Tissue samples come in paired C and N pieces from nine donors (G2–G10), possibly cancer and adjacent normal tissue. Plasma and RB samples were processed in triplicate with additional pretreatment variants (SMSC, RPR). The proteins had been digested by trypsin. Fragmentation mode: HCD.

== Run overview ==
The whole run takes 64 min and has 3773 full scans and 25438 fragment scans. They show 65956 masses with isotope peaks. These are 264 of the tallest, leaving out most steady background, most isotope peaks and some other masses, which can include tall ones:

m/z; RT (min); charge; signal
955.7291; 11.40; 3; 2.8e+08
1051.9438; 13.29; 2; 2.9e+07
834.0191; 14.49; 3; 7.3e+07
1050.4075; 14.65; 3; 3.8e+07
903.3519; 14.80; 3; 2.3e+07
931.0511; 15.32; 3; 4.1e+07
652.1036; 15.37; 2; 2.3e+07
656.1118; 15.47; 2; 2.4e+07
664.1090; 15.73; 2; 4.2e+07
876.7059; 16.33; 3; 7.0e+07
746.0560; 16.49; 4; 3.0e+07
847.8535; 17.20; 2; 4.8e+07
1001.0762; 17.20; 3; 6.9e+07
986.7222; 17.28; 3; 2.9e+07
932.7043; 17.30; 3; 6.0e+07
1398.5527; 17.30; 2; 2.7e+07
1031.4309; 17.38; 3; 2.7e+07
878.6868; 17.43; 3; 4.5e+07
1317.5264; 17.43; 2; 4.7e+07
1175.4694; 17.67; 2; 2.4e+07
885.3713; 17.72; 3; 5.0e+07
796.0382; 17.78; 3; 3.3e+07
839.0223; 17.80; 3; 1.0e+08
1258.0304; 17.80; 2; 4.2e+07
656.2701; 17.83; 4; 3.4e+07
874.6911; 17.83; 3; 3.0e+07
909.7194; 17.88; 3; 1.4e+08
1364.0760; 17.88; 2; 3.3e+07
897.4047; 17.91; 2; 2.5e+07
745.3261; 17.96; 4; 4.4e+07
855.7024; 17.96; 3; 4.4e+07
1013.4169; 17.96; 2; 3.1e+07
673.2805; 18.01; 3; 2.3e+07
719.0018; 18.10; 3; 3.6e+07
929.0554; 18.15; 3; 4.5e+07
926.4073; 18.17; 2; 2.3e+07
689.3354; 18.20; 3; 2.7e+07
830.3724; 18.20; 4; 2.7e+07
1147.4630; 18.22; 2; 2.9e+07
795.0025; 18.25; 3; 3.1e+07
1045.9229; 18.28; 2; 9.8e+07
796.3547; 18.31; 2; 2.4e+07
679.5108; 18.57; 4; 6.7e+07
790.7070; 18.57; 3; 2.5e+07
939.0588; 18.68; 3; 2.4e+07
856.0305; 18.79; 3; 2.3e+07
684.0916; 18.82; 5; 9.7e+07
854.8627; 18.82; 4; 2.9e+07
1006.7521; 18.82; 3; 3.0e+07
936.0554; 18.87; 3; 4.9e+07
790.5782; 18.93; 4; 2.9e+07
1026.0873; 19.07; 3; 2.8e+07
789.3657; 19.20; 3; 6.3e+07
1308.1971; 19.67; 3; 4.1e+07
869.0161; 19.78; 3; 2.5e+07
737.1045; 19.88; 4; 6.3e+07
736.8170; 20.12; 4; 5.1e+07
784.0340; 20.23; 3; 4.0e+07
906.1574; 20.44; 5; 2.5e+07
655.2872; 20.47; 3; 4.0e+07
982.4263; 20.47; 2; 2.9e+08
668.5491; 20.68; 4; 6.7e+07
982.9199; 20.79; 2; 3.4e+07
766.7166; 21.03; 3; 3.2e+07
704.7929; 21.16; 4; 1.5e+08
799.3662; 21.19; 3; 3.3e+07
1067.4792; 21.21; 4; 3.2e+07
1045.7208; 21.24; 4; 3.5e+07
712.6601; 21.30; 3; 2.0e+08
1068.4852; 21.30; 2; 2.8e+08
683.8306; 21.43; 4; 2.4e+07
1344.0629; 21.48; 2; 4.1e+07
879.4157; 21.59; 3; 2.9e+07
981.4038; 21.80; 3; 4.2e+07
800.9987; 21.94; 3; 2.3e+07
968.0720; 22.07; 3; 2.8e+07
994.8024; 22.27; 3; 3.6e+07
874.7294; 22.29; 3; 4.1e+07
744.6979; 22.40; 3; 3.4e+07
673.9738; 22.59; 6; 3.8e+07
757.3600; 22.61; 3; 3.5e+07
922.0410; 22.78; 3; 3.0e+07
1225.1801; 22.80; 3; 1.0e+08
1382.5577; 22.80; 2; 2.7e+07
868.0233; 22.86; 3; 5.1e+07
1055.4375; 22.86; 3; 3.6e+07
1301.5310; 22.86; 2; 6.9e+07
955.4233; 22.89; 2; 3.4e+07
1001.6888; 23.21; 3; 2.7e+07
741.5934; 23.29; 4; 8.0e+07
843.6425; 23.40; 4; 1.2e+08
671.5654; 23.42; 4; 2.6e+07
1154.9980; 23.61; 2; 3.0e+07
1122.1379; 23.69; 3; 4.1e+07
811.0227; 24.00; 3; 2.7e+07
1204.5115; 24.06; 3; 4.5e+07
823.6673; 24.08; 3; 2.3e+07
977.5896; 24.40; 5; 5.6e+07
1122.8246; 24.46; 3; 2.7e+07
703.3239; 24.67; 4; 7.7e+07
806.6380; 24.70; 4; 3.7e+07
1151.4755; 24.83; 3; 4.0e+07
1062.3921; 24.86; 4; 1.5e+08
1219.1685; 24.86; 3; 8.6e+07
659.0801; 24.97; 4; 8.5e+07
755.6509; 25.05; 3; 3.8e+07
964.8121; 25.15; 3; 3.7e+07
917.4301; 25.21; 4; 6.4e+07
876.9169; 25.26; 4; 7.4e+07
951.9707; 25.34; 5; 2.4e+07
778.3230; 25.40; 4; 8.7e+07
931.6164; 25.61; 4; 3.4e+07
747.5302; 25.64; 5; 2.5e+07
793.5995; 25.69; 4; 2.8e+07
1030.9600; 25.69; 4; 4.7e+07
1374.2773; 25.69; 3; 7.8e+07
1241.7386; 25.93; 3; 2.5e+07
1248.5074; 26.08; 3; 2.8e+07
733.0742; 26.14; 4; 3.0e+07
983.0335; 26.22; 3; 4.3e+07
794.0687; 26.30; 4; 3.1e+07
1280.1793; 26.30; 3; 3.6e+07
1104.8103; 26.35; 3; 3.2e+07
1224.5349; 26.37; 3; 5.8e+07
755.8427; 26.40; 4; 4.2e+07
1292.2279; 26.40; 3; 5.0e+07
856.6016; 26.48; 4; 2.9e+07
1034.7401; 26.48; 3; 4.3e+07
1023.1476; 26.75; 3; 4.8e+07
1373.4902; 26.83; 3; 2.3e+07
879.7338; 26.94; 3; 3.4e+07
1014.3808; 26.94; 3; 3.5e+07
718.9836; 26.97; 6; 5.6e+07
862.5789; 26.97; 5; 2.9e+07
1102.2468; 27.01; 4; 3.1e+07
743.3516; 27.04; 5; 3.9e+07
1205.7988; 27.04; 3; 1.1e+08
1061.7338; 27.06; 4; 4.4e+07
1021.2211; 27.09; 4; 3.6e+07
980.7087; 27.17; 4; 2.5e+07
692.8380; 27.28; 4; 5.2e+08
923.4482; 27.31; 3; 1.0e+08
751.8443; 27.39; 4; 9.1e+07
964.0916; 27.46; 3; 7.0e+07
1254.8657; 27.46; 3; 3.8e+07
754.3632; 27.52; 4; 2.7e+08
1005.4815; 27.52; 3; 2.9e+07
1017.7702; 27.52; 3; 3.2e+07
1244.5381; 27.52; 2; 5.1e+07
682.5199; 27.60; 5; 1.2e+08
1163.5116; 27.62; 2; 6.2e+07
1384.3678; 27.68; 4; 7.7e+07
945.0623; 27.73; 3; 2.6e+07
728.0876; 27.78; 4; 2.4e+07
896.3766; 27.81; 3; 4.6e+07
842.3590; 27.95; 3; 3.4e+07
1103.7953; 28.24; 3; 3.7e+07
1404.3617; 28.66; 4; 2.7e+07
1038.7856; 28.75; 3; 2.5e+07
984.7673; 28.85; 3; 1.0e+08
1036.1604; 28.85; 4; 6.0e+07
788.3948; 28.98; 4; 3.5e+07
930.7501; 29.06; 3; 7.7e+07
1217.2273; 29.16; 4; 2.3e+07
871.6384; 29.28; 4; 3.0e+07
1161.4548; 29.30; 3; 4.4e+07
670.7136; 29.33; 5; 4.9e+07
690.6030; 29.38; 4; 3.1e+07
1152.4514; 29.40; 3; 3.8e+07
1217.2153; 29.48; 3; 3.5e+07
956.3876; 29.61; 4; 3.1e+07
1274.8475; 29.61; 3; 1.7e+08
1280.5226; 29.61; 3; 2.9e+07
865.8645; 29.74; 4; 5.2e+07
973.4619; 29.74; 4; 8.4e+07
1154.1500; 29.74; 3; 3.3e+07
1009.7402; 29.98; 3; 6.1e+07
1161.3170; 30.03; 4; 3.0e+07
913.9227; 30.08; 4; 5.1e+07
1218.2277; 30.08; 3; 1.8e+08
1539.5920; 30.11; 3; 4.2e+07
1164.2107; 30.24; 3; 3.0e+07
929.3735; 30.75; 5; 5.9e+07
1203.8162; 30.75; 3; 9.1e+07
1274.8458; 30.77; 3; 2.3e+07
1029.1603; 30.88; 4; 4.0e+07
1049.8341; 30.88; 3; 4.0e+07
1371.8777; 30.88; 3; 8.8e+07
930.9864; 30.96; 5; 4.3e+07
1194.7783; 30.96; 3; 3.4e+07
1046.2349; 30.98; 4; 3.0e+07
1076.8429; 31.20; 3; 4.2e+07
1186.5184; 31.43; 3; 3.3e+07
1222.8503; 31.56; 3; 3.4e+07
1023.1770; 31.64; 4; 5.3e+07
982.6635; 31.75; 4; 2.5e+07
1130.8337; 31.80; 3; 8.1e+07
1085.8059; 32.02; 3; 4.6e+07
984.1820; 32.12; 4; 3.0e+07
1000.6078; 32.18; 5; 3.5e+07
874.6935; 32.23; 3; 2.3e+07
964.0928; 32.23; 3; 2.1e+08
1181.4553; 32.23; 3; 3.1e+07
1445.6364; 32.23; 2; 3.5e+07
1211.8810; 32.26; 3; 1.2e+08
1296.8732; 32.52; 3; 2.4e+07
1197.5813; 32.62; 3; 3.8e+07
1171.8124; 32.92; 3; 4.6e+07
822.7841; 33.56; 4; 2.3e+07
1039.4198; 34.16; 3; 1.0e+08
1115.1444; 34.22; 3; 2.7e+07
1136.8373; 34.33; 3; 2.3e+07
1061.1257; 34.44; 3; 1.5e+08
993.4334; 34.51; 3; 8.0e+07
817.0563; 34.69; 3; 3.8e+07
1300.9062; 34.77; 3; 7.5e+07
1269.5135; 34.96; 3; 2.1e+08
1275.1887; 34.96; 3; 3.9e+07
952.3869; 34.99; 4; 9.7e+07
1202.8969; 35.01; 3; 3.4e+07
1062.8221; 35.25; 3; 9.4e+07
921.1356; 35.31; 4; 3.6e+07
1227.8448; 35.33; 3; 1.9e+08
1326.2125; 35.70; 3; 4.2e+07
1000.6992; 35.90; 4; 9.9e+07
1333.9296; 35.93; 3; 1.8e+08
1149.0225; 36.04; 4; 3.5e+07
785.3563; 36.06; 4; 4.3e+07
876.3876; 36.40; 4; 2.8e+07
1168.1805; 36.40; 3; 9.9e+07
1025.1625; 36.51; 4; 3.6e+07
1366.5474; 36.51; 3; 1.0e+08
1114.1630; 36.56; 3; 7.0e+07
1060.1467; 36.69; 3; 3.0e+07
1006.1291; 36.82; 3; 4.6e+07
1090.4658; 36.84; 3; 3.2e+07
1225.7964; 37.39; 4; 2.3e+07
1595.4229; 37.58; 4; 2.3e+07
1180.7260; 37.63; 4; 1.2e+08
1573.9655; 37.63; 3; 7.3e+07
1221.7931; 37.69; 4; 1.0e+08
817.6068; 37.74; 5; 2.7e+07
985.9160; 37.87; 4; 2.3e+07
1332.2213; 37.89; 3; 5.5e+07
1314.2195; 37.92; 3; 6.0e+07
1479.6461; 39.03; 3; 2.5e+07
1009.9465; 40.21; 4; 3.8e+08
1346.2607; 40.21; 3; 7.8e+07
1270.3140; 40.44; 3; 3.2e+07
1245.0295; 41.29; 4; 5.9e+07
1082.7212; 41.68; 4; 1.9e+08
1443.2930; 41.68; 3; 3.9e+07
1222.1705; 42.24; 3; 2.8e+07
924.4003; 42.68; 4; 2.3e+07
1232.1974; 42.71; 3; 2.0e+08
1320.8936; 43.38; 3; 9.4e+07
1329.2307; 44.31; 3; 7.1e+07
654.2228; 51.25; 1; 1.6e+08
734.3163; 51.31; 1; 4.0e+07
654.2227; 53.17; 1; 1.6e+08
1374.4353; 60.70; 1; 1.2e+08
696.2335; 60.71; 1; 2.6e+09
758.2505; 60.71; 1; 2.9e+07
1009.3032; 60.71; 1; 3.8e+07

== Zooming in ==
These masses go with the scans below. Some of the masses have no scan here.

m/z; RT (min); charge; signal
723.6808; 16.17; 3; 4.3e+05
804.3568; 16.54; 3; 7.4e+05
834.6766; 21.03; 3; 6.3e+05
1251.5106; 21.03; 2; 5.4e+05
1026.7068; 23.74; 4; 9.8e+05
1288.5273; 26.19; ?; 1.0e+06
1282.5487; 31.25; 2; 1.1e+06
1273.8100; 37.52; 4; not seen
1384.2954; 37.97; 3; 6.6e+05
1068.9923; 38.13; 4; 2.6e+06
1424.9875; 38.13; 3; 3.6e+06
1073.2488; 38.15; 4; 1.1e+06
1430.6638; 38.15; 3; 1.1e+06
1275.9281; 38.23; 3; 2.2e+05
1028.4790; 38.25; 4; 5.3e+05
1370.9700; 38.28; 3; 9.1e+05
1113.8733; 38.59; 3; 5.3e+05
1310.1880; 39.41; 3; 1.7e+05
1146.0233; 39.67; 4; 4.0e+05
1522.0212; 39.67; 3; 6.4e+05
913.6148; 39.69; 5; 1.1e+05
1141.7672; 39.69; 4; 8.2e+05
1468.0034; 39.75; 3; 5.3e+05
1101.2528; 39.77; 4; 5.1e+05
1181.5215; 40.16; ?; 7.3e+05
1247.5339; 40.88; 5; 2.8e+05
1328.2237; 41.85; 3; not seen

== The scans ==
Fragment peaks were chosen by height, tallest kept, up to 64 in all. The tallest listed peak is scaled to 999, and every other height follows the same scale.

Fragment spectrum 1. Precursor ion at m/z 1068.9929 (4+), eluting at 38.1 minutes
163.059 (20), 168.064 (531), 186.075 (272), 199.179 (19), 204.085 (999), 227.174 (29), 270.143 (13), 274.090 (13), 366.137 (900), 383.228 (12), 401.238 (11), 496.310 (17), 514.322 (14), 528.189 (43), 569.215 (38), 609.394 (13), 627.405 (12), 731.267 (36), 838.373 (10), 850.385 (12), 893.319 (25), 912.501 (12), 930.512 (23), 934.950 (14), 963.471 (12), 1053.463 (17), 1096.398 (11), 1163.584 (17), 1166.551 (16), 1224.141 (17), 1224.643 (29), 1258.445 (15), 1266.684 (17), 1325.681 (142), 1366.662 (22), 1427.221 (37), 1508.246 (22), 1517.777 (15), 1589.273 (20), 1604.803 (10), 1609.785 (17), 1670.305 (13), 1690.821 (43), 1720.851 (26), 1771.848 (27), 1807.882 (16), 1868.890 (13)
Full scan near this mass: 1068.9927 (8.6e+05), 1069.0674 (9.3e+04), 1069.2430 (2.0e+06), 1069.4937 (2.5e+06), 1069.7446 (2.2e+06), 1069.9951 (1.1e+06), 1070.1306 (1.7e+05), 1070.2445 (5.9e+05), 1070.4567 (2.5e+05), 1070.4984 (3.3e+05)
Ranked matches:
#1 LLISSLSESPASVSILSQADN(HexNAc5Hex5)TSK (0.90)
Matched peaks: HexNAc-2H2O at 168.06; HexNAc-H2O at 186.08; a2 at 199.18; HexNAc at 204.09; b2 at 227.17; HexHexNAc at 366.14; LISS internal at 401.24; b5-18 at 496.31; b5 at 514.32; Hex2HexNAc at 528.19; b6-18 at 609.39; b6 at 627.41; y8 at 850.39; b9-18 at 912.50; b9 at 930.51; y9 at 963.47; y11 at 1163.58; Y0^2 at 1224.14; Y0^2 iso1 at 1224.64; b13-18 at 1266.68; Y1^2 at 1325.68; Y2^2 at 1427.22; Y3^2 at 1508.25; y15 at 1517.78; Y4^2 at 1589.27; y16 at 1604.80; Y5^2 at 1670.31

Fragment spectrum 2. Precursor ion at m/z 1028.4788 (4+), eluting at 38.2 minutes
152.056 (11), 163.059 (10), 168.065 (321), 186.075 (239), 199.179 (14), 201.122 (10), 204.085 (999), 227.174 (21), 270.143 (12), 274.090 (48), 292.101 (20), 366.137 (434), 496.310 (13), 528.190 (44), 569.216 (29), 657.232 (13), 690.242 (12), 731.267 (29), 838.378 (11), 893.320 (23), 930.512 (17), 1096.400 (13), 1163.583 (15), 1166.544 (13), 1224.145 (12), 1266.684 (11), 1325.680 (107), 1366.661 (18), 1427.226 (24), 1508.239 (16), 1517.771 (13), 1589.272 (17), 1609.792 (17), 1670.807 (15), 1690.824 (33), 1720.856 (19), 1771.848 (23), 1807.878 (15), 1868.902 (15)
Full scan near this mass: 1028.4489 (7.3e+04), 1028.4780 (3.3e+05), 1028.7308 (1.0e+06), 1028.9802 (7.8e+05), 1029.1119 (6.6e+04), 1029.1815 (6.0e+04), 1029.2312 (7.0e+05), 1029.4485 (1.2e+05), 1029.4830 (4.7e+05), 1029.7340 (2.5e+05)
Ranked matches: not identified

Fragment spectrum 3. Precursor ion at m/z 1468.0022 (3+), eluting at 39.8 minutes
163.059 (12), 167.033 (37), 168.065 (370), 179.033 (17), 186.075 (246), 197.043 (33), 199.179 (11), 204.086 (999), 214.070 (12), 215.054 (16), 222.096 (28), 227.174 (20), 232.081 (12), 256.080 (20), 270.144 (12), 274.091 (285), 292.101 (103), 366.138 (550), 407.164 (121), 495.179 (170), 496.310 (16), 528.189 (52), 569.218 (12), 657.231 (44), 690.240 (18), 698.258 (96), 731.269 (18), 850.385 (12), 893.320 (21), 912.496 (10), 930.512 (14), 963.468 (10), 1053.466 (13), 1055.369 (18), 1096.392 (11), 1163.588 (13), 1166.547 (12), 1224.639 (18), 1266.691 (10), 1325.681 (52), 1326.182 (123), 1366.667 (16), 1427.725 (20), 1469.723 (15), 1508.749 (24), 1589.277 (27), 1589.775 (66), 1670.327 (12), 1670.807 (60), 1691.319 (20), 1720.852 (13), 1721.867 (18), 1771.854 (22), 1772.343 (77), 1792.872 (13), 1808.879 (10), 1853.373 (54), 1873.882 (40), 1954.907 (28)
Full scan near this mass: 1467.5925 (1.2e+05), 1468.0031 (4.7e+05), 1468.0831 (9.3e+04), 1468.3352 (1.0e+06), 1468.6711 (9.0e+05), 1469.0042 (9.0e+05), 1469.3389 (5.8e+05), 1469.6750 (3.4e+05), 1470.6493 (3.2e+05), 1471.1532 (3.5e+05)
Ranked matches:
#1 LLISSLSESPASVSILSQADN(HexNAc5Hex4NeuAc1)TSK (0.90)
Matched peaks: HexNAc-2H2O at 168.07; HexNAc-H2O at 186.08; a2 at 199.18; HexNAc at 204.09; b2 at 227.17; NeuAc-H2O at 274.09; NeuAc at 292.10; HexHexNAc at 366.14; b5-18 at 496.31; Hex2HexNAc at 528.19; HexHexNAcNeuAc at 657.23; y8 at 850.39; b9-18 at 912.50; b9 at 930.51; y9 at 963.47; y11 at 1163.59; b13-18 at 1266.69; Y1^2 at 1325.68; Y1^2 iso1 at 1326.18; Y4^2 at 1589.28; Y4^2 iso1 at 1589.78

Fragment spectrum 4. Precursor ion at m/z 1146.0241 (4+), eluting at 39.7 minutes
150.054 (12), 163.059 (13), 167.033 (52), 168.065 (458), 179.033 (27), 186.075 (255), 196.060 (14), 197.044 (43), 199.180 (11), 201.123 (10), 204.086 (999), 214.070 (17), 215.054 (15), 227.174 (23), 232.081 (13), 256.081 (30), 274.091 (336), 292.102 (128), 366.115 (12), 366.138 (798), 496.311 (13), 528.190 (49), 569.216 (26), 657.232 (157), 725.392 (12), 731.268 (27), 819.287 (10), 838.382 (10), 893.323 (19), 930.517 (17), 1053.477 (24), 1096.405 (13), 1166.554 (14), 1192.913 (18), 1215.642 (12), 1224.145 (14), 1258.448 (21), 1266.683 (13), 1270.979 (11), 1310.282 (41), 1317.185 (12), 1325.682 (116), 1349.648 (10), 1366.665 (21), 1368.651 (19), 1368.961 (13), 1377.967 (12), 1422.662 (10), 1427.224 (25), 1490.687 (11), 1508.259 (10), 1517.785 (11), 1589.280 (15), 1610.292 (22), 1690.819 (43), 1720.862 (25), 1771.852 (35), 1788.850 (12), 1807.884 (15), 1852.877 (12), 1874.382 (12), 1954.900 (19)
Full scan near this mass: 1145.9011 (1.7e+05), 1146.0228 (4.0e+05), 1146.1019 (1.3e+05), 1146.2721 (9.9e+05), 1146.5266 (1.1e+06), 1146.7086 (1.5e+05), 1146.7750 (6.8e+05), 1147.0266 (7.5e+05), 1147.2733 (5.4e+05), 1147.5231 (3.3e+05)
Ranked matches: none found

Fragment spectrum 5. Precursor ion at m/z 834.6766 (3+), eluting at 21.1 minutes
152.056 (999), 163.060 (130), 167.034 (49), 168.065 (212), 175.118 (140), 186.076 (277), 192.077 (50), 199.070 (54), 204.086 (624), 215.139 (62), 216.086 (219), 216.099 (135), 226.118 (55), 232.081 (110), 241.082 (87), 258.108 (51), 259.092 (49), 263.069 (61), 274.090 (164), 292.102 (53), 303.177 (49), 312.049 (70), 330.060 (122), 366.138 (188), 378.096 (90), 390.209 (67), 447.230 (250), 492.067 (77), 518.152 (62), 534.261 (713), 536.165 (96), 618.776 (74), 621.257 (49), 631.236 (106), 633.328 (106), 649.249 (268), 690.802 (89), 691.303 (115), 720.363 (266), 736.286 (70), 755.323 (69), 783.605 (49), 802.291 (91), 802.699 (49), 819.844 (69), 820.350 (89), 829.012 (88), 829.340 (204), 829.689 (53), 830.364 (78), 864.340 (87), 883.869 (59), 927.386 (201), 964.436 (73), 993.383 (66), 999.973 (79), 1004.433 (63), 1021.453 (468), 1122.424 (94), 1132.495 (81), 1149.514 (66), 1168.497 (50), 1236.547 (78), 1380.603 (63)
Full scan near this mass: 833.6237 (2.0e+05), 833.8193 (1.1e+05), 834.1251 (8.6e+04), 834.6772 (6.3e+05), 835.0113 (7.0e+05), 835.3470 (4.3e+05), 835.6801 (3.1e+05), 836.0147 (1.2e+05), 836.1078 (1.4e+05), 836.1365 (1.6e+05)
Ranked matches:
#1 GTM(ox)DDISQEEGSSQGEDSVSGSQR (0.99)
Matched peaks: y1 at 175.12; SQ internal at 216.10; EE-18 internal at 241.08; QE internal at 258.11; EE internal at 259.09; M(ox)D internal at 263.07; y2 at 303.18; M(ox)DD internal at 378.10; y3 at 390.21; y4 at 447.23; b5-18 at 518.15; y5 at 534.26; b5 at 536.17; y12^2 at 618.78; a6 at 621.26; b6-18 at 631.24; y6 at 633.33; b6 at 649.25; y14^2 at 690.80; y14^2 iso1 at 691.30; y7 at 720.36; b7 at 736.29; y15^2 at 755.32; y16^2 at 819.84; y16^2 iso1 at 820.35; b8 at 864.34; y17^2 at 883.87; y18^2 at 927.39; y9 at 964.44; b9 at 993.38; y10-17 at 1004.43; y10 at 1021.45; b10 at 1122.42; y11-17 at 1132.50; y11 at 1149.51; y12 at 1236.55; y14 at 1380.60

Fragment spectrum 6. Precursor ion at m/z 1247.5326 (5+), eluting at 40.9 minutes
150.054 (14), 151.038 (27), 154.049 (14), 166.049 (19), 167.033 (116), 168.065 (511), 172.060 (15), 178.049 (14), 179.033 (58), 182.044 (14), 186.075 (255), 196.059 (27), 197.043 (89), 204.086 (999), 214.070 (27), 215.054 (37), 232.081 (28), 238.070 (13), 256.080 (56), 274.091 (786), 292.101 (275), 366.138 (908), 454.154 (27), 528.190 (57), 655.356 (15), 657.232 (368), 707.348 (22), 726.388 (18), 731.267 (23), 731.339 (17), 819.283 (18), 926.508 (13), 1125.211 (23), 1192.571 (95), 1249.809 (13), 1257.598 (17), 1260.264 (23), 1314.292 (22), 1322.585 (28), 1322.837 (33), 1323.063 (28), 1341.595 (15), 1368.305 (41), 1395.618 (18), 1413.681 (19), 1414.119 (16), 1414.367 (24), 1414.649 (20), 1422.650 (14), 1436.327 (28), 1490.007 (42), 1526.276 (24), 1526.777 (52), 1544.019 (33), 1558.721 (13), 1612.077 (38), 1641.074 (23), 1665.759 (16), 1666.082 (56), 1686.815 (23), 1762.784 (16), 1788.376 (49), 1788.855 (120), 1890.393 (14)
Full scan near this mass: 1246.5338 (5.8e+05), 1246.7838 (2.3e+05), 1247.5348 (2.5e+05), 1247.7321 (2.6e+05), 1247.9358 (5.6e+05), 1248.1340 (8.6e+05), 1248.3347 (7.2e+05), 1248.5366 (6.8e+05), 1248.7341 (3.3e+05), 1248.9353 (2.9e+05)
Ranked matches:
#1 FSLLGHASISC(cam)TVEN(HexNAc5Hex6NeuAc3)ETIGVWRPSPPTC(cam)EK (0.90)
Matched peaks: HexNAc-2H2O at 168.07; HexNAc-H2O at 186.08; HexNAc at 204.09; NeuAc-H2O at 274.09; NeuAc at 292.10; HexHexNAc at 366.14; Hex2HexNAc at 528.19; b6 at 655.36; HexHexNAcNeuAc at 657.23; y12^2 at 707.35; b7 at 726.39; y6 at 731.34; b9 at 926.51; Y1^3 at 1192.57; y10 at 1257.60; Y2^3 at 1260.26; Y3^3 at 1314.29; Y4^3 at 1368.31; y12 at 1413.68; y13 at 1526.78; Y0^2 at 1686.82; Y1^2 at 1788.38

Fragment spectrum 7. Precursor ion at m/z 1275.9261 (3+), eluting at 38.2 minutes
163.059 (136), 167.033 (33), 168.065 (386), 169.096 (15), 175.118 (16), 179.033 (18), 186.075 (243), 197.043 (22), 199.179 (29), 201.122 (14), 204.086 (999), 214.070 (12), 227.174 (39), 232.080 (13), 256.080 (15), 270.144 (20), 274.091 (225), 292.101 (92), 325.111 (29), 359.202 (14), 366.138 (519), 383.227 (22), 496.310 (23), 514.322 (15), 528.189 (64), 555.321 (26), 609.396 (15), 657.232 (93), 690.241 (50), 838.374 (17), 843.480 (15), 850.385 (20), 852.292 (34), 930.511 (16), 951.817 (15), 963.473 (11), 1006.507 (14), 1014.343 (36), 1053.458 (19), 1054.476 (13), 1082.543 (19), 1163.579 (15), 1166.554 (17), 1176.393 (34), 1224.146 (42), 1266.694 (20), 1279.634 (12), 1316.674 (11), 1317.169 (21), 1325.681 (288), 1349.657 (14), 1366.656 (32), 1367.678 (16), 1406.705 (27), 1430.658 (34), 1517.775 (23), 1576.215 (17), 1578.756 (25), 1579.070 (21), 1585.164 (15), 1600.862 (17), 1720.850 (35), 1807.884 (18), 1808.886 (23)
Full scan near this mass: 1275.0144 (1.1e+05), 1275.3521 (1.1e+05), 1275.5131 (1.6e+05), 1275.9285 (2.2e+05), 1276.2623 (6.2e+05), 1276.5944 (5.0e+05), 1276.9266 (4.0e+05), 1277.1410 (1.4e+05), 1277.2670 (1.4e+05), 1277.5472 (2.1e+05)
Ranked matches:
#1 LLISSLSESPASVSILSQADNTSK, glycosylated (about 1378 Da of glycan, composition uncertain) (0.90)
Matched peaks: HexNAc-2H2O at 168.07; PA internal at 169.10; HexNAc-H2O at 186.08; a2 at 199.18; IS internal at 201.12; HexNAc at 204.09; b2 at 227.17; HexHexNAc at 366.14; b5-18 at 496.31; b5 at 514.32; Hex2HexNAc at 528.19; b6-18 at 609.40; b8 at 843.48; y8 at 850.39; b9 at 930.51; Y2^3 at 951.82; y9 at 963.47; y11 at 1163.58; Y0^2 at 1224.15; b13-18 at 1266.69; Y1^2 at 1325.68; y15 at 1517.78

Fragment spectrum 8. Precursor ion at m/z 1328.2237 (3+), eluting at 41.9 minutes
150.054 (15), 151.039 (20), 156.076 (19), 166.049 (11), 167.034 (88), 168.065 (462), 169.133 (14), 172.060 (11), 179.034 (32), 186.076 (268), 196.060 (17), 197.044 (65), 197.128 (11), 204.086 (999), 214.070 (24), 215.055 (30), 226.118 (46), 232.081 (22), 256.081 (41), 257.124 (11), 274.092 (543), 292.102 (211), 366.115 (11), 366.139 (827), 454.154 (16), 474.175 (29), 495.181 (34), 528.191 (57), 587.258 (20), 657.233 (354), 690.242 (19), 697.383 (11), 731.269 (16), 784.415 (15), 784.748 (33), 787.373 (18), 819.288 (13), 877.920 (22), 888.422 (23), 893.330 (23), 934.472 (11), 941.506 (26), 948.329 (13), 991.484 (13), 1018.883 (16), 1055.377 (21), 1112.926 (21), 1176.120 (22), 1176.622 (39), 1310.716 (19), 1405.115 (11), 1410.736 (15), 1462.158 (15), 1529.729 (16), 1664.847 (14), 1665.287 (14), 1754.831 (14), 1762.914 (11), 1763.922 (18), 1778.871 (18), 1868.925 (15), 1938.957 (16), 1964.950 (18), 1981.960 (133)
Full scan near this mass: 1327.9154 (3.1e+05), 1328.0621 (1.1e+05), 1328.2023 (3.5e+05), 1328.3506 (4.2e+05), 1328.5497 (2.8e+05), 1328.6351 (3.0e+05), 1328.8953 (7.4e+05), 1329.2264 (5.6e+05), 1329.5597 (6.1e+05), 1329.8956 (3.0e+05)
Ranked matches: none found

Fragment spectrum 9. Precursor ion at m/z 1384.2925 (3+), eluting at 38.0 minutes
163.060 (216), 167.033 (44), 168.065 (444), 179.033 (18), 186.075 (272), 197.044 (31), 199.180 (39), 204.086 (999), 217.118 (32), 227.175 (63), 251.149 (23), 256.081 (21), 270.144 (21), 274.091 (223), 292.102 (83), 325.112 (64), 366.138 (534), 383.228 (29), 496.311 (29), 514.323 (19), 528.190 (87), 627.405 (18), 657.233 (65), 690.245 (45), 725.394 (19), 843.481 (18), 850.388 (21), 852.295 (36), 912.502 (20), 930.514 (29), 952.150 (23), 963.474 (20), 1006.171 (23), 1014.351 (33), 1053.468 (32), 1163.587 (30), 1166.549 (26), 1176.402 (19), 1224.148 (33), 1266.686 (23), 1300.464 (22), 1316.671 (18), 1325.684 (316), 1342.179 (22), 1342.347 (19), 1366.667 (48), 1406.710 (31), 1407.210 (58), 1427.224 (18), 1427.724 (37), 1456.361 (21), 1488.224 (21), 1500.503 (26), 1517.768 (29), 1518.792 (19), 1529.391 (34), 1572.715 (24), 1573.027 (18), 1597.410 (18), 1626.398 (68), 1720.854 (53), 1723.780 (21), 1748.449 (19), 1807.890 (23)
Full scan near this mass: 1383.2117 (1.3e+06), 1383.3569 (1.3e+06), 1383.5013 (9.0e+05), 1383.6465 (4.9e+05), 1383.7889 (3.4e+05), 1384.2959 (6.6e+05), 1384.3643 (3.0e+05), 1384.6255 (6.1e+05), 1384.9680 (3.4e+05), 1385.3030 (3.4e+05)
Ranked matches:
#1 LLISSLSESPASVSILSQADNTSK with an N-glycan of about 1703 Da, composition not settled, taking the precursor as the M+1 isotope peak (0.90)
Matched peaks: HexNAc-2H2O at 168.07; HexNAc-H2O at 186.08; a2 at 199.18; HexNAc at 204.09; y2-17 at 217.12; b2 at 227.18; HexHexNAc at 366.14; b5-18 at 496.31; b5 at 514.32; Hex2HexNAc at 528.19; b6 at 627.41; b8 at 843.48; y8 at 850.39; b9-18 at 912.50; b9 at 930.51; y9 at 963.47; y11 at 1163.59; Y0^2 at 1224.15; b13-18 at 1266.69; Y1^2 at 1325.68; Y2^2 at 1427.22; Y2^2 iso1 at 1427.72; y15 at 1517.77

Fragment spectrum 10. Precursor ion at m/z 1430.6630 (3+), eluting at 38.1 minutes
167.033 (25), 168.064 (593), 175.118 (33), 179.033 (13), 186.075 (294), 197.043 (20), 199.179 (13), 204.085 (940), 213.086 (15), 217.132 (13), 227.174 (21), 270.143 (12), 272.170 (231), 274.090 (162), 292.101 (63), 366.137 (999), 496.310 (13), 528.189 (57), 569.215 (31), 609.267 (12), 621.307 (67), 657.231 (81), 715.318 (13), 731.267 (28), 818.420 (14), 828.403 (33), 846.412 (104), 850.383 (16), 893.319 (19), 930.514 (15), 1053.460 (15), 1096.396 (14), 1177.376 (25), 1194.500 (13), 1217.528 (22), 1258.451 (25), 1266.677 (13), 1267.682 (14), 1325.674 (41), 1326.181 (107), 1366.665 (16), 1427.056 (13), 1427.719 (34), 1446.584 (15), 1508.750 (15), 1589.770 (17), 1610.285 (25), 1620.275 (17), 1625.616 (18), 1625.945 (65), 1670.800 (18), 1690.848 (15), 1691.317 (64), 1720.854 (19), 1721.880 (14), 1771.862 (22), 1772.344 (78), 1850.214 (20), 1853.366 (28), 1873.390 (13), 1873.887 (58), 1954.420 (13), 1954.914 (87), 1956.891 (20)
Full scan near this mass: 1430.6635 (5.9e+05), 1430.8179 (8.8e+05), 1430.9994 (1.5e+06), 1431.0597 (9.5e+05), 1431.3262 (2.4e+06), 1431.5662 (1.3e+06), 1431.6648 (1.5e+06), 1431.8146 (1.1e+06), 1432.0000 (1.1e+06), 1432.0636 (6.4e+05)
Ranked matches: not identified

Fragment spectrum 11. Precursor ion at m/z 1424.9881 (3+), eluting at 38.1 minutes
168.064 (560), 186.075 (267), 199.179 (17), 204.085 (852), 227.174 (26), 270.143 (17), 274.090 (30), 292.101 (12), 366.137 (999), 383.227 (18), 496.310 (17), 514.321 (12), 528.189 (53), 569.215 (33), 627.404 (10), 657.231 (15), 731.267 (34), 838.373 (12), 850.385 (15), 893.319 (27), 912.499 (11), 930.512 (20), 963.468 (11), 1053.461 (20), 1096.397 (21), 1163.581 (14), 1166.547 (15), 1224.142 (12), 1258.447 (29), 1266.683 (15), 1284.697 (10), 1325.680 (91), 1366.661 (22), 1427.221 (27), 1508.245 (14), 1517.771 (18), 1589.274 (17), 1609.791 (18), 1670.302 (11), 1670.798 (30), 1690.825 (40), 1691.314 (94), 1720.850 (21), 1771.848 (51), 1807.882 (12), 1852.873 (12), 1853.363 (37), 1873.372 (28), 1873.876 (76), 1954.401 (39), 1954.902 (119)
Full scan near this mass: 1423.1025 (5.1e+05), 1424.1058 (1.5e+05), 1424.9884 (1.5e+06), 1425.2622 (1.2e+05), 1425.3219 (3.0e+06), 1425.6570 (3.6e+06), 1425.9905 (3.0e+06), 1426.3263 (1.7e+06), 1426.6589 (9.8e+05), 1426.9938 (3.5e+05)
Ranked matches:
#1 LLISSLSESPASVSILSQADNTSK, glycosylated (about 1826 Da of glycan, composition uncertain) (0.90)
Matched peaks: HexNAc-2H2O at 168.06; HexNAc-H2O at 186.08; a2 at 199.18; HexNAc at 204.09; b2 at 227.17; HexHexNAc at 366.14; b5-18 at 496.31; b5 at 514.32; Hex2HexNAc at 528.19; b6 at 627.40; y8 at 850.39; b9-18 at 912.50; b9 at 930.51; y9 at 963.47; y11 at 1163.58; Y0^2 at 1224.14; b13-18 at 1266.68; b13 at 1284.70; Y1^2 at 1325.68; Y2^2 at 1427.22; Y3^2 at 1508.25; y15 at 1517.77; Y4^2 at 1589.27; Y5^2 at 1670.30; Y5^2 iso1 at 1670.80

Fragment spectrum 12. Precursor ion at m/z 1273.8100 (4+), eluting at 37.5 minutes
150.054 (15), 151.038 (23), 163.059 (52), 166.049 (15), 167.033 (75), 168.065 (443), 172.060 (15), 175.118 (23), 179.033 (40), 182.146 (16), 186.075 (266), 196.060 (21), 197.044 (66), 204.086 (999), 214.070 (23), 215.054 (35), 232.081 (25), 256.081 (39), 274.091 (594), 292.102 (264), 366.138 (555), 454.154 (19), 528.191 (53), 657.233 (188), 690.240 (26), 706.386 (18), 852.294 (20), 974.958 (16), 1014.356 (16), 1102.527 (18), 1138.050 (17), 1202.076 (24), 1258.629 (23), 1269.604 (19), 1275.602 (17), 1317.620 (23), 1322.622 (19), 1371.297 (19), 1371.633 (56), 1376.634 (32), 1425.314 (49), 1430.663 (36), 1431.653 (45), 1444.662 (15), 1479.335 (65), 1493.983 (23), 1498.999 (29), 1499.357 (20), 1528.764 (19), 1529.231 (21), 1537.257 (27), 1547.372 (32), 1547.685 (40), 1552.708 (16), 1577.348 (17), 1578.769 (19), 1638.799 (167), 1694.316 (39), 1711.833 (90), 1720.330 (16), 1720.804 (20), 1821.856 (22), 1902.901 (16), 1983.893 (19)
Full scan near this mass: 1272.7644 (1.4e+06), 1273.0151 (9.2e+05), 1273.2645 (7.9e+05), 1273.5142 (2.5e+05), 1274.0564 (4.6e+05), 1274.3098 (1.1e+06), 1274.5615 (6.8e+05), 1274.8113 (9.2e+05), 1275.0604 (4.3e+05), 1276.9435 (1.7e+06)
Ranked matches:
#1 VN(HexNAc3Hex6Fuc1NeuAc1)GTWLQAGVVSWGEGC(cam)AQPNRPGIYTR (0.90)
Matched peaks: HexNAc-2H2O at 168.07; y1 at 175.12; HexNAc-H2O at 186.08; HexNAc at 204.09; NeuAc-H2O at 274.09; NeuAc at 292.10; HexHexNAc at 366.14; Hex2HexNAc at 528.19; HexHexNAcNeuAc at 657.23; y6 at 706.39; y17^2 at 974.96; y20^2 at 1102.53; y21^2 at 1138.05; y22^2 at 1202.08; y23^2 at 1258.63; Y5^3 at 1322.62; Y0^2 at 1537.26; Y1^2 at 1638.80; Y1+Fuc^2 at 1711.83; b19-17 at 1983.89

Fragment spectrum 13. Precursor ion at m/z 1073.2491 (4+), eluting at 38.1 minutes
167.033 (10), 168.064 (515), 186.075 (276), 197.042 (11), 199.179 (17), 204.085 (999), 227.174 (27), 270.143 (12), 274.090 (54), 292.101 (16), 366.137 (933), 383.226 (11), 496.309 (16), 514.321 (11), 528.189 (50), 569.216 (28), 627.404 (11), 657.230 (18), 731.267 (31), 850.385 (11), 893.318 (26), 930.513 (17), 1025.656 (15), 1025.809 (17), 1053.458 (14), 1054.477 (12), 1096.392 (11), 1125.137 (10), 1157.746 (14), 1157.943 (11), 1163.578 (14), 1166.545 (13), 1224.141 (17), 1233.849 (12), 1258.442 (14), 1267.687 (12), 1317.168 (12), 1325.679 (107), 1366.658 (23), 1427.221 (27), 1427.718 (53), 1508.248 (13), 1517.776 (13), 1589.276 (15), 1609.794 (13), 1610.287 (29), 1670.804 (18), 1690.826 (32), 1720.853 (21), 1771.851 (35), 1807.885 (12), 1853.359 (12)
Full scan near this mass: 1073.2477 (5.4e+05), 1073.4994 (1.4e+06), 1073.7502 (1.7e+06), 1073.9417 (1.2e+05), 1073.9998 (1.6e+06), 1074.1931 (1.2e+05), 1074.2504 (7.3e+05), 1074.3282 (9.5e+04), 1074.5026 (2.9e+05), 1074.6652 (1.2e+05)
Ranked matches:
#1 LLISSLSESPASVSILSQADNTSK plus an N-glycan near 1841 Da; its composition is open, taking the precursor as the M+2 isotope peak (0.90)
Matched peaks: HexNAc-2H2O at 168.06; HexNAc-H2O at 186.08; a2 at 199.18; HexNAc at 204.09; b2 at 227.17; NeuAc-H2O at 274.09; NeuAc at 292.10; HexHexNAc at 366.14; b5-18 at 496.31; b5 at 514.32; Hex2HexNAc at 528.19; b6 at 627.40; HexHexNAcNeuAc at 657.23; y8 at 850.39; b9 at 930.51; y11 at 1163.58; Y0^2 at 1224.14; Y1^2 at 1325.68; Y2^2 at 1427.22; Y2^2 iso1 at 1427.72; Y3^2 at 1508.25; y15 at 1517.78; Y4^2 at 1589.28

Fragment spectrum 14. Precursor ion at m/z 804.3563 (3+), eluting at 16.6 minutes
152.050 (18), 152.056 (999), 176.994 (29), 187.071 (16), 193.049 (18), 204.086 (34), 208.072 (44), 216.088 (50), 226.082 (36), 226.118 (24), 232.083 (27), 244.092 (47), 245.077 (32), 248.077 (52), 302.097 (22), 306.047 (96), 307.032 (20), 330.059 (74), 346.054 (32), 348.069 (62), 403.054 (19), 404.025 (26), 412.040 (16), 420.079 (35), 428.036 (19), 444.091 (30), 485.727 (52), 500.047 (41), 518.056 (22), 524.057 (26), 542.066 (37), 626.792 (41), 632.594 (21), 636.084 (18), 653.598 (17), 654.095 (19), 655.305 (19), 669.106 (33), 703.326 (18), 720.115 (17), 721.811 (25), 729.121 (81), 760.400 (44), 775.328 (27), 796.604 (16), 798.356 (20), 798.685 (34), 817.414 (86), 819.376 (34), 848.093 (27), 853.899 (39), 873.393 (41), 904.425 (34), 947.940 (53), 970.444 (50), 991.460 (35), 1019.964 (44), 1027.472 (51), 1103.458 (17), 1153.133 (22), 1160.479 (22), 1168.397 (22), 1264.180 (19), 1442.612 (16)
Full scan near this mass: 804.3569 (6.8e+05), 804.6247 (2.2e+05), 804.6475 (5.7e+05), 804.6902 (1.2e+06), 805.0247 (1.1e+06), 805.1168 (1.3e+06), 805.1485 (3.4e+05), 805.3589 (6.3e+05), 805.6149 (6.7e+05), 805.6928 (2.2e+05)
Ranked matches:
#1 AGDEGSSTTGGSSEENKGPSGSAVSR (0.90)
Matched peaks: b3-18 at 226.08; b3 at 244.09; y8 at 760.40; prec-18^3 at 798.36; prec-17^3 at 798.69; y9 at 817.41; y18^2 at 853.90; y19^2 at 904.43; y20^2 at 947.94; y21^2 at 991.46; y22^2 at 1019.96

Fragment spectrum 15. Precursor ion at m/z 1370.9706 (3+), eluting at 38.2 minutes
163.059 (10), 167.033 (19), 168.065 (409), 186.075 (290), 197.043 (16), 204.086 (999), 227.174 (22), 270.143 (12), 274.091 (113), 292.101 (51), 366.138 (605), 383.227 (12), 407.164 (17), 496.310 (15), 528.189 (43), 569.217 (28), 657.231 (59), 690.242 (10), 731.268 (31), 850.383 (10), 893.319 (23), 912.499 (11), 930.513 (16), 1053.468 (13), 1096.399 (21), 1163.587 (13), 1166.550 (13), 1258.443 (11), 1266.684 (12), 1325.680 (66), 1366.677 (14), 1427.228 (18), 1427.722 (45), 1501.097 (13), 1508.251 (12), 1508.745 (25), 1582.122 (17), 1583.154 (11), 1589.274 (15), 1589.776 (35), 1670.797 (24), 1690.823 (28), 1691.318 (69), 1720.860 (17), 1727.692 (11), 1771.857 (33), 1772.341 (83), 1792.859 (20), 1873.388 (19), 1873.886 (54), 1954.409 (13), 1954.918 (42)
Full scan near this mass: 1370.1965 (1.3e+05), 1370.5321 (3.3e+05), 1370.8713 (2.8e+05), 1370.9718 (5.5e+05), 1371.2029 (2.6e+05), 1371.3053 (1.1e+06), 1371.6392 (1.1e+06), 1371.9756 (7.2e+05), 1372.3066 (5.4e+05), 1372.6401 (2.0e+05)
Ranked matches: no reliable match

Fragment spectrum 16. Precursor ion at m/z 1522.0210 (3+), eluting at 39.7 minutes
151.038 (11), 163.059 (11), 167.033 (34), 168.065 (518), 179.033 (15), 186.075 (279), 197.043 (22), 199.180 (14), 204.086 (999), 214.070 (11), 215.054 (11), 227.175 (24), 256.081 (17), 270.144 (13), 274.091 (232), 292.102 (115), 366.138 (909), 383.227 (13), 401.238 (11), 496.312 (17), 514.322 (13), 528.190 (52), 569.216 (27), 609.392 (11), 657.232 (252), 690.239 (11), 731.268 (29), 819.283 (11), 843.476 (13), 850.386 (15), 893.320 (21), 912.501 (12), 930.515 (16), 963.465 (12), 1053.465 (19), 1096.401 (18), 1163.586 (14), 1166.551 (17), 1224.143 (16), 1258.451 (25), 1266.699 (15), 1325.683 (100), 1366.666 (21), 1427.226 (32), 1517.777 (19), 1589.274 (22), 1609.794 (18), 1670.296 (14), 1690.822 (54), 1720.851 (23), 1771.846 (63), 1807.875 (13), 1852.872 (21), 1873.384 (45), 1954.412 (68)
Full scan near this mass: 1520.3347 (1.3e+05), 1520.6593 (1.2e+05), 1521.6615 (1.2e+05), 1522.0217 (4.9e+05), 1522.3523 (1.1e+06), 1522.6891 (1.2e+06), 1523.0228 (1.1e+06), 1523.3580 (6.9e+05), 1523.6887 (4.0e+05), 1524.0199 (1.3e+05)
Ranked matches:
#1 LLISSLSESPASVSILSQADN(HexNAc5Hex5NeuAc1)TSK (0.90)
Matched peaks: HexNAc-2H2O at 168.07; HexNAc-H2O at 186.08; a2 at 199.18; HexNAc at 204.09; b2 at 227.18; NeuAc-H2O at 274.09; NeuAc at 292.10; HexHexNAc at 366.14; LISS internal at 401.24; b5-18 at 496.31; b5 at 514.32; Hex2HexNAc at 528.19; b6-18 at 609.39; HexHexNAcNeuAc at 657.23; b8 at 843.48; y8 at 850.39; b9-18 at 912.50; b9 at 930.52; y9 at 963.47; y11 at 1163.59; Y0^2 at 1224.14; b13-18 at 1266.70; Y1^2 at 1325.68; Y2^2 at 1427.23; y15 at 1517.78; Y4^2 at 1589.27; Y5^2 at 1670.30

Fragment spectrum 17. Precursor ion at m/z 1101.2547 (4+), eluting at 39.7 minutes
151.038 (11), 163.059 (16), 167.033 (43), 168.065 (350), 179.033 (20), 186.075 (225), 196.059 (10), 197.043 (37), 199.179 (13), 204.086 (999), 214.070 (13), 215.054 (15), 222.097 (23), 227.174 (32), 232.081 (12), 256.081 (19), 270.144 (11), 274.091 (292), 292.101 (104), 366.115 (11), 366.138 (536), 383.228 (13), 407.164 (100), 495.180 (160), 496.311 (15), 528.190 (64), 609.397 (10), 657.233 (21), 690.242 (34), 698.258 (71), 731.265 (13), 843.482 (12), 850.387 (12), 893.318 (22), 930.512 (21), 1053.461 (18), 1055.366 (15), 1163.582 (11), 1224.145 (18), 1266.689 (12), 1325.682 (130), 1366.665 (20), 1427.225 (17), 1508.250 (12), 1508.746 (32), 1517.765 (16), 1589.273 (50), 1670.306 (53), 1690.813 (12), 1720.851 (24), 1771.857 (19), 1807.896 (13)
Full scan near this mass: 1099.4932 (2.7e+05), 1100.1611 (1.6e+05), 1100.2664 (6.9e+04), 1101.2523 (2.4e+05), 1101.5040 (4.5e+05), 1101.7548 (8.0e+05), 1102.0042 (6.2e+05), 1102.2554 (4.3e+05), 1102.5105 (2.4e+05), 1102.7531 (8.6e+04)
Ranked matches:
#1 LLISSLSESPASVSILSQADN(HexNAc5Hex4NeuAc1)TSK (0.90)
Matched peaks: HexNAc-2H2O at 168.07; HexNAc-H2O at 186.08; a2 at 199.18; HexNAc at 204.09; b2 at 227.17; NeuAc-H2O at 274.09; NeuAc at 292.10; HexHexNAc at 366.14; b5-18 at 496.31; Hex2HexNAc at 528.19; b6-18 at 609.40; HexHexNAcNeuAc at 657.23; b8 at 843.48; y8 at 850.39; b9 at 930.51; y11 at 1163.58; Y0^2 at 1224.15; b13-18 at 1266.69; Y1^2 at 1325.68; Y2^2 at 1427.23; Y3^2 at 1508.25; Y3^2 iso1 at 1508.75; y15 at 1517.77; Y4^2 at 1589.27; Y5^2 at 1670.31

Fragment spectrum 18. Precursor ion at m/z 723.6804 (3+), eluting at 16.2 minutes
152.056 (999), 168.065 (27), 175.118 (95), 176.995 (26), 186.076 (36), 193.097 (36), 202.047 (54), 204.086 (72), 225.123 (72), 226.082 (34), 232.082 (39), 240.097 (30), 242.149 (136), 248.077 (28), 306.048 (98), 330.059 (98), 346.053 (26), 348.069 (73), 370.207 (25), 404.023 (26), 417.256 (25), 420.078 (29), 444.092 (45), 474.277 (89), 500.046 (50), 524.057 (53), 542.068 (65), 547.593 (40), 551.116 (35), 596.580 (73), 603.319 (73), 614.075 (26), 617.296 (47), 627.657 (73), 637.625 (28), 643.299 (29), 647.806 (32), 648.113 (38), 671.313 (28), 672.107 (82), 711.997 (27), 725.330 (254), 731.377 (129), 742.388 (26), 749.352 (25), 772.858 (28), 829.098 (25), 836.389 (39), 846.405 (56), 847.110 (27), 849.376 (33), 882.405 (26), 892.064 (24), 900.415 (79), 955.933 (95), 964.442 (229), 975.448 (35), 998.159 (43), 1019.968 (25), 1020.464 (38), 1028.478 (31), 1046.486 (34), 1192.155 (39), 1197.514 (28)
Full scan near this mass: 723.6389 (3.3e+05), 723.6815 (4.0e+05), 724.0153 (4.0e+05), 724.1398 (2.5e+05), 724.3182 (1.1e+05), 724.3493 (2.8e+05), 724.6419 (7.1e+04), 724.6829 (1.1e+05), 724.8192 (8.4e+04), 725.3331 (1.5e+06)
Ranked matches:
#1 LQQQQRPEDAEDGAEGGGKR (0.99)
Matched peaks: y1 at 175.12; b2-17 at 225.12; b2 at 242.15; b3 at 370.21; y4 at 417.26; y5 at 474.28; y6 at 603.32; y18^3 at 643.30; y8 at 731.38; y16^2 at 836.39; y9 at 846.41; y17^2 at 900.42; y18-17^2 at 955.93; y18^2 at 964.44; y10 at 975.45; y19-17^2 at 1019.97; y19-17^2 iso1 at 1020.46; y19^2 at 1028.48; y11 at 1046.49

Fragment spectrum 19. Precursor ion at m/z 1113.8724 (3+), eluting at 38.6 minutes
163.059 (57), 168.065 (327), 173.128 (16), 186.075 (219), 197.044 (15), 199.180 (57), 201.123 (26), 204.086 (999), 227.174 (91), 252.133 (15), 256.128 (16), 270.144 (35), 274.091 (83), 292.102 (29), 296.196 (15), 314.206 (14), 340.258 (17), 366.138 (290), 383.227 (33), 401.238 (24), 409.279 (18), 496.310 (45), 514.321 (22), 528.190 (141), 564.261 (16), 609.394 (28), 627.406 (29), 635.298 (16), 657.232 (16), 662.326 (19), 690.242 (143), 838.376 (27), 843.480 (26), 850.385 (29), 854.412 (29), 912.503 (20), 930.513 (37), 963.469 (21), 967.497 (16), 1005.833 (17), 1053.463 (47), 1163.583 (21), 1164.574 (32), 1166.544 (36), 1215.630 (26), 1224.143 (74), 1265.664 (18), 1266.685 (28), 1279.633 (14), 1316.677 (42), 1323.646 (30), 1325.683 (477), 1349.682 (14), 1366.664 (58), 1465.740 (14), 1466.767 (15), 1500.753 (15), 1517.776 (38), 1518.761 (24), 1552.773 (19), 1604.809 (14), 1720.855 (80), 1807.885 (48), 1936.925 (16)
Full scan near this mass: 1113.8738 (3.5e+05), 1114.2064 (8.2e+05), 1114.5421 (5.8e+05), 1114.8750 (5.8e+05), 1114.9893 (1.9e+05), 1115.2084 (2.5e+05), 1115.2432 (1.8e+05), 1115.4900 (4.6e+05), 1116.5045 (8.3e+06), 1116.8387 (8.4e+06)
Ranked matches:
#1 LLISSLSESPASVSILSQADNTSK carrying about 892 Da of N-glycan of unsettled composition (0.90)
Matched peaks: HexNAc-2H2O at 168.07; IS-28 internal at 173.13; HexNAc-H2O at 186.08; a2 at 199.18; IS internal at 201.12; HexNAc at 204.09; b2 at 227.17; SPA internal at 256.13; LIS-18 internal at 296.20; LIS internal at 314.21; b3 at 340.26; HexHexNAc at 366.14; LISS internal at 401.24; b4-18 at 409.28; b5-18 at 496.31; b5 at 514.32; Hex2HexNAc at 528.19; y5 at 564.26; b6-18 at 609.39; b6 at 627.41; y6 at 635.30; b8 at 843.48; y8 at 850.39; b9-18 at 912.50; b9 at 930.51; y9 at 963.47; Y3^3 at 1005.83; y11 at 1163.58; Y0^2 at 1224.14; b13-18 at 1266.69; Y1^2 at 1325.68; y13 at 1349.68; y15-17 at 1500.75; y15 at 1517.78; y16 at 1604.81

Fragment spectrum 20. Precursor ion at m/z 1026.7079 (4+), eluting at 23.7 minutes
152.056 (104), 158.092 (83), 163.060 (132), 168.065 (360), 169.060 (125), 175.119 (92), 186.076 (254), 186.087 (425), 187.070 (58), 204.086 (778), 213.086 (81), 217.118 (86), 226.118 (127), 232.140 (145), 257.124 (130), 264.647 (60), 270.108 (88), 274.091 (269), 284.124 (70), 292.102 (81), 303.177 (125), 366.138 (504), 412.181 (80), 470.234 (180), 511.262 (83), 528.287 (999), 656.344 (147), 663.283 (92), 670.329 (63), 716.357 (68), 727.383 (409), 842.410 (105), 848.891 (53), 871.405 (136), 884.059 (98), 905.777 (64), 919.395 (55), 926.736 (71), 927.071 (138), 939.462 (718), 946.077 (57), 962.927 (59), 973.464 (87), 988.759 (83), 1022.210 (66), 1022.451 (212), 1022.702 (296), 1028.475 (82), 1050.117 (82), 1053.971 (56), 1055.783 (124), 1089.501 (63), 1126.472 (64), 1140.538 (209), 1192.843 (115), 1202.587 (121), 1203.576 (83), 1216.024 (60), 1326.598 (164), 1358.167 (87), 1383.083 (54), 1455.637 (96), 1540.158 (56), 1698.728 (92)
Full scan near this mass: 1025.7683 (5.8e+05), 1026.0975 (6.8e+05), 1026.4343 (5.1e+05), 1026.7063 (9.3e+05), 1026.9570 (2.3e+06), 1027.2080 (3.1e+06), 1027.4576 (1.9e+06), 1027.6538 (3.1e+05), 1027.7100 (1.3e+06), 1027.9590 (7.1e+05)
Ranked matches:
#1 GAGGQSM(ox)SEAPTGDHAPAPTRMDC(cam)YSGQKGHAPC(cam)SSVLGR at M+2 (0.15)
#2 GAGGQSMSEAPTGDHAPAPTRM(ox)DC(cam)YSGQKGHAPC(cam)SSVLGR at M+2 (0.15)
#3 GAGGQSMSEAP(ox)TGDHAPAPTRMDC(cam)YSGQKGHAPC(cam)SSVLGR at M+2 (0.10)
#4 GAGGQSMSEAPTGDHAP(ox)APTRMDC(cam)YSGQKGHAPC(cam)SSVLGR at M+2 (0.10)
#5 another sequence or form (0.50)
Matched peaks for the first candidate: a3 at 158.09; y1 at 175.12; b3 at 186.09; y2 at 232.14

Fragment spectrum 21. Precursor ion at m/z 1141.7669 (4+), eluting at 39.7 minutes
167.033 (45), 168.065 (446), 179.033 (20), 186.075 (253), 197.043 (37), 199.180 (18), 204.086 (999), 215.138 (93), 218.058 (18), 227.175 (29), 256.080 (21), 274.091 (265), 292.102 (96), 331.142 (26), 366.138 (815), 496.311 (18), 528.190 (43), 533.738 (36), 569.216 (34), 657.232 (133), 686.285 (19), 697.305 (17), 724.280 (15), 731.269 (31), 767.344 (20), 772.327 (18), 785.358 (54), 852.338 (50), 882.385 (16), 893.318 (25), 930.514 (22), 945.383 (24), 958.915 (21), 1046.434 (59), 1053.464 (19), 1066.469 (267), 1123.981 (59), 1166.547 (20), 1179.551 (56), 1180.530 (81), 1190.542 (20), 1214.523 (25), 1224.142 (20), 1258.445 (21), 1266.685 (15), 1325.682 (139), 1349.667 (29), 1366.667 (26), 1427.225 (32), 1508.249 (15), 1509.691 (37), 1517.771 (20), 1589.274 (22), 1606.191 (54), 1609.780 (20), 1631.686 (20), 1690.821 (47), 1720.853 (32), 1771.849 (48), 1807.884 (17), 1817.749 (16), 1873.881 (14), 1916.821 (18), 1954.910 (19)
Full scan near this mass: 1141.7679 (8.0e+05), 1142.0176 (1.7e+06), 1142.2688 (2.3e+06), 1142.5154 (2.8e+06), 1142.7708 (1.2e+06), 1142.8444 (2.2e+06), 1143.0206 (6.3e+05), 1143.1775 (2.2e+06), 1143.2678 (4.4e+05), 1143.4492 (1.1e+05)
Ranked matches: none found

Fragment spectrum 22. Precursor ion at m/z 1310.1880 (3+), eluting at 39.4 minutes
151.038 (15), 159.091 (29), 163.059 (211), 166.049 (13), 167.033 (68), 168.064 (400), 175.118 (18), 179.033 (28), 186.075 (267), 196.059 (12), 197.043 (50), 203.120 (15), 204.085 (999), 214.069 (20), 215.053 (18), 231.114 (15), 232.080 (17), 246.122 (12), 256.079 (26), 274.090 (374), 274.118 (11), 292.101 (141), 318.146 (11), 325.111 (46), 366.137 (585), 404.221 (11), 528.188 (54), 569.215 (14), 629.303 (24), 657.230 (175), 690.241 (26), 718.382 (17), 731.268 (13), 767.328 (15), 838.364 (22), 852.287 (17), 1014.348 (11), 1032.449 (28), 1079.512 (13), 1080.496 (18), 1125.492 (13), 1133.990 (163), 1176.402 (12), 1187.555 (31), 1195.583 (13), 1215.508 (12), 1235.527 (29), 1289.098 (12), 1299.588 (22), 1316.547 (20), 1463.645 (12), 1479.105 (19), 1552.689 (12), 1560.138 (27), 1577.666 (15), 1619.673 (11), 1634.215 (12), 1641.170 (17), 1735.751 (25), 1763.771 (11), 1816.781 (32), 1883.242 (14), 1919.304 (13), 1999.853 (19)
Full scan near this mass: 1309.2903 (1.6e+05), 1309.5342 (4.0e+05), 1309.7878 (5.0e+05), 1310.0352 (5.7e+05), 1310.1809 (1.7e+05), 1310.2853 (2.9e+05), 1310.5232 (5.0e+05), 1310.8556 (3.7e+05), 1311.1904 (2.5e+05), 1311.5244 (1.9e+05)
Ranked matches:
#1 VMSWWDYGYQIAGM(ox)ANR plus an N-glycan near 1865 Da; its composition is open (0.90)
Matched peaks: immonium W at 159.09; HexNAc-2H2O at 168.06; y1 at 175.12; HexNAc-H2O at 186.08; a2 at 203.12; HexNAc at 204.09; b2 at 231.11; y5-17^2 at 274.12; b3 at 318.15; HexHexNAc at 366.14; Hex2HexNAc at 528.19; Y0^2 at 1032.45; y10-17 at 1079.51; Y1^2 at 1133.99; y11-64 at 1195.58; Y2^2 at 1235.53; b10 at 1316.55; y15-17 at 1816.78

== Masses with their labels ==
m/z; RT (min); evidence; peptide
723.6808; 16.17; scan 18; LQQQQRPEDAEDGAEGGGKR
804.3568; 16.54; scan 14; AGDEGSSTTGGSSEENKGPSGSAVSR
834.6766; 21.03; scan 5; GTM(ox)DDISQEEGSSQGEDSVSGSQR
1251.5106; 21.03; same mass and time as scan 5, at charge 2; GTM(ox)DDISQEEGSSQGEDSVSGSQR
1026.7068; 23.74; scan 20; GAGGQSM(ox)SEAPTGDHAPAPTRMDC(cam)YSGQKGHAPC(cam)SSVLGR at M+2 (only a guess)
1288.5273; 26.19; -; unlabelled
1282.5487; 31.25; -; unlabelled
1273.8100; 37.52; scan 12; VN(HexNAc3Hex6Fuc1NeuAc1)GTWLQAGVVSWGEGC(cam)AQPNRPGIYTR
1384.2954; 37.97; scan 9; LLISSLSESPASVSILSQADNTSK carrying about 1703 Da of N-glycan of unsettled composition, taking the precursor as the M+1 isotope peak
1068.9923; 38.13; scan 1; LLISSLSESPASVSILSQADN(HexNAc5Hex5)TSK
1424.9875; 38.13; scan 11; LLISSLSESPASVSILSQADNTSK with an N-glycan of about 1826 Da, composition not settled
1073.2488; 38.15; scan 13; LLISSLSESPASVSILSQADNTSK plus an N-glycan near 1841 Da; its composition is open, taking the precursor as the M+2 isotope peak
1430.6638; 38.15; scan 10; unlabelled
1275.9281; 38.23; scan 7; LLISSLSESPASVSILSQADNTSK carrying about 1378 Da of N-glycan of unsettled composition
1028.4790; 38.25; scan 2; unlabelled
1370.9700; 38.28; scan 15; unlabelled
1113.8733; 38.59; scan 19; LLISSLSESPASVSILSQADNTSK, glycosylated (about 892 Da of glycan, composition uncertain)
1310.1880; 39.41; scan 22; VMSWWDYGYQIAGM(ox)ANR carrying about 1865 Da of N-glycan of unsettled composition
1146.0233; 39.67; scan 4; unlabelled
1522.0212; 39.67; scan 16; LLISSLSESPASVSILSQADN(HexNAc5Hex5NeuAc1)TSK
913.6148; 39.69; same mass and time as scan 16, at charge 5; LLISSLSESPASVSILSQADN(HexNAc5Hex5NeuAc1)TSK
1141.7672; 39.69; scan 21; unlabelled
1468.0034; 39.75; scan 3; LLISSLSESPASVSILSQADN(HexNAc5Hex4NeuAc1)TSK
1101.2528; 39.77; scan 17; LLISSLSESPASVSILSQADN(HexNAc5Hex4NeuAc1)TSK
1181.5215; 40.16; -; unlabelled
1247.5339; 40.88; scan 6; FSLLGHASISC(cam)TVEN(HexNAc5Hex6NeuAc3)ETIGVWRPSPPTC(cam)EK
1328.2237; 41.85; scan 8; unlabelled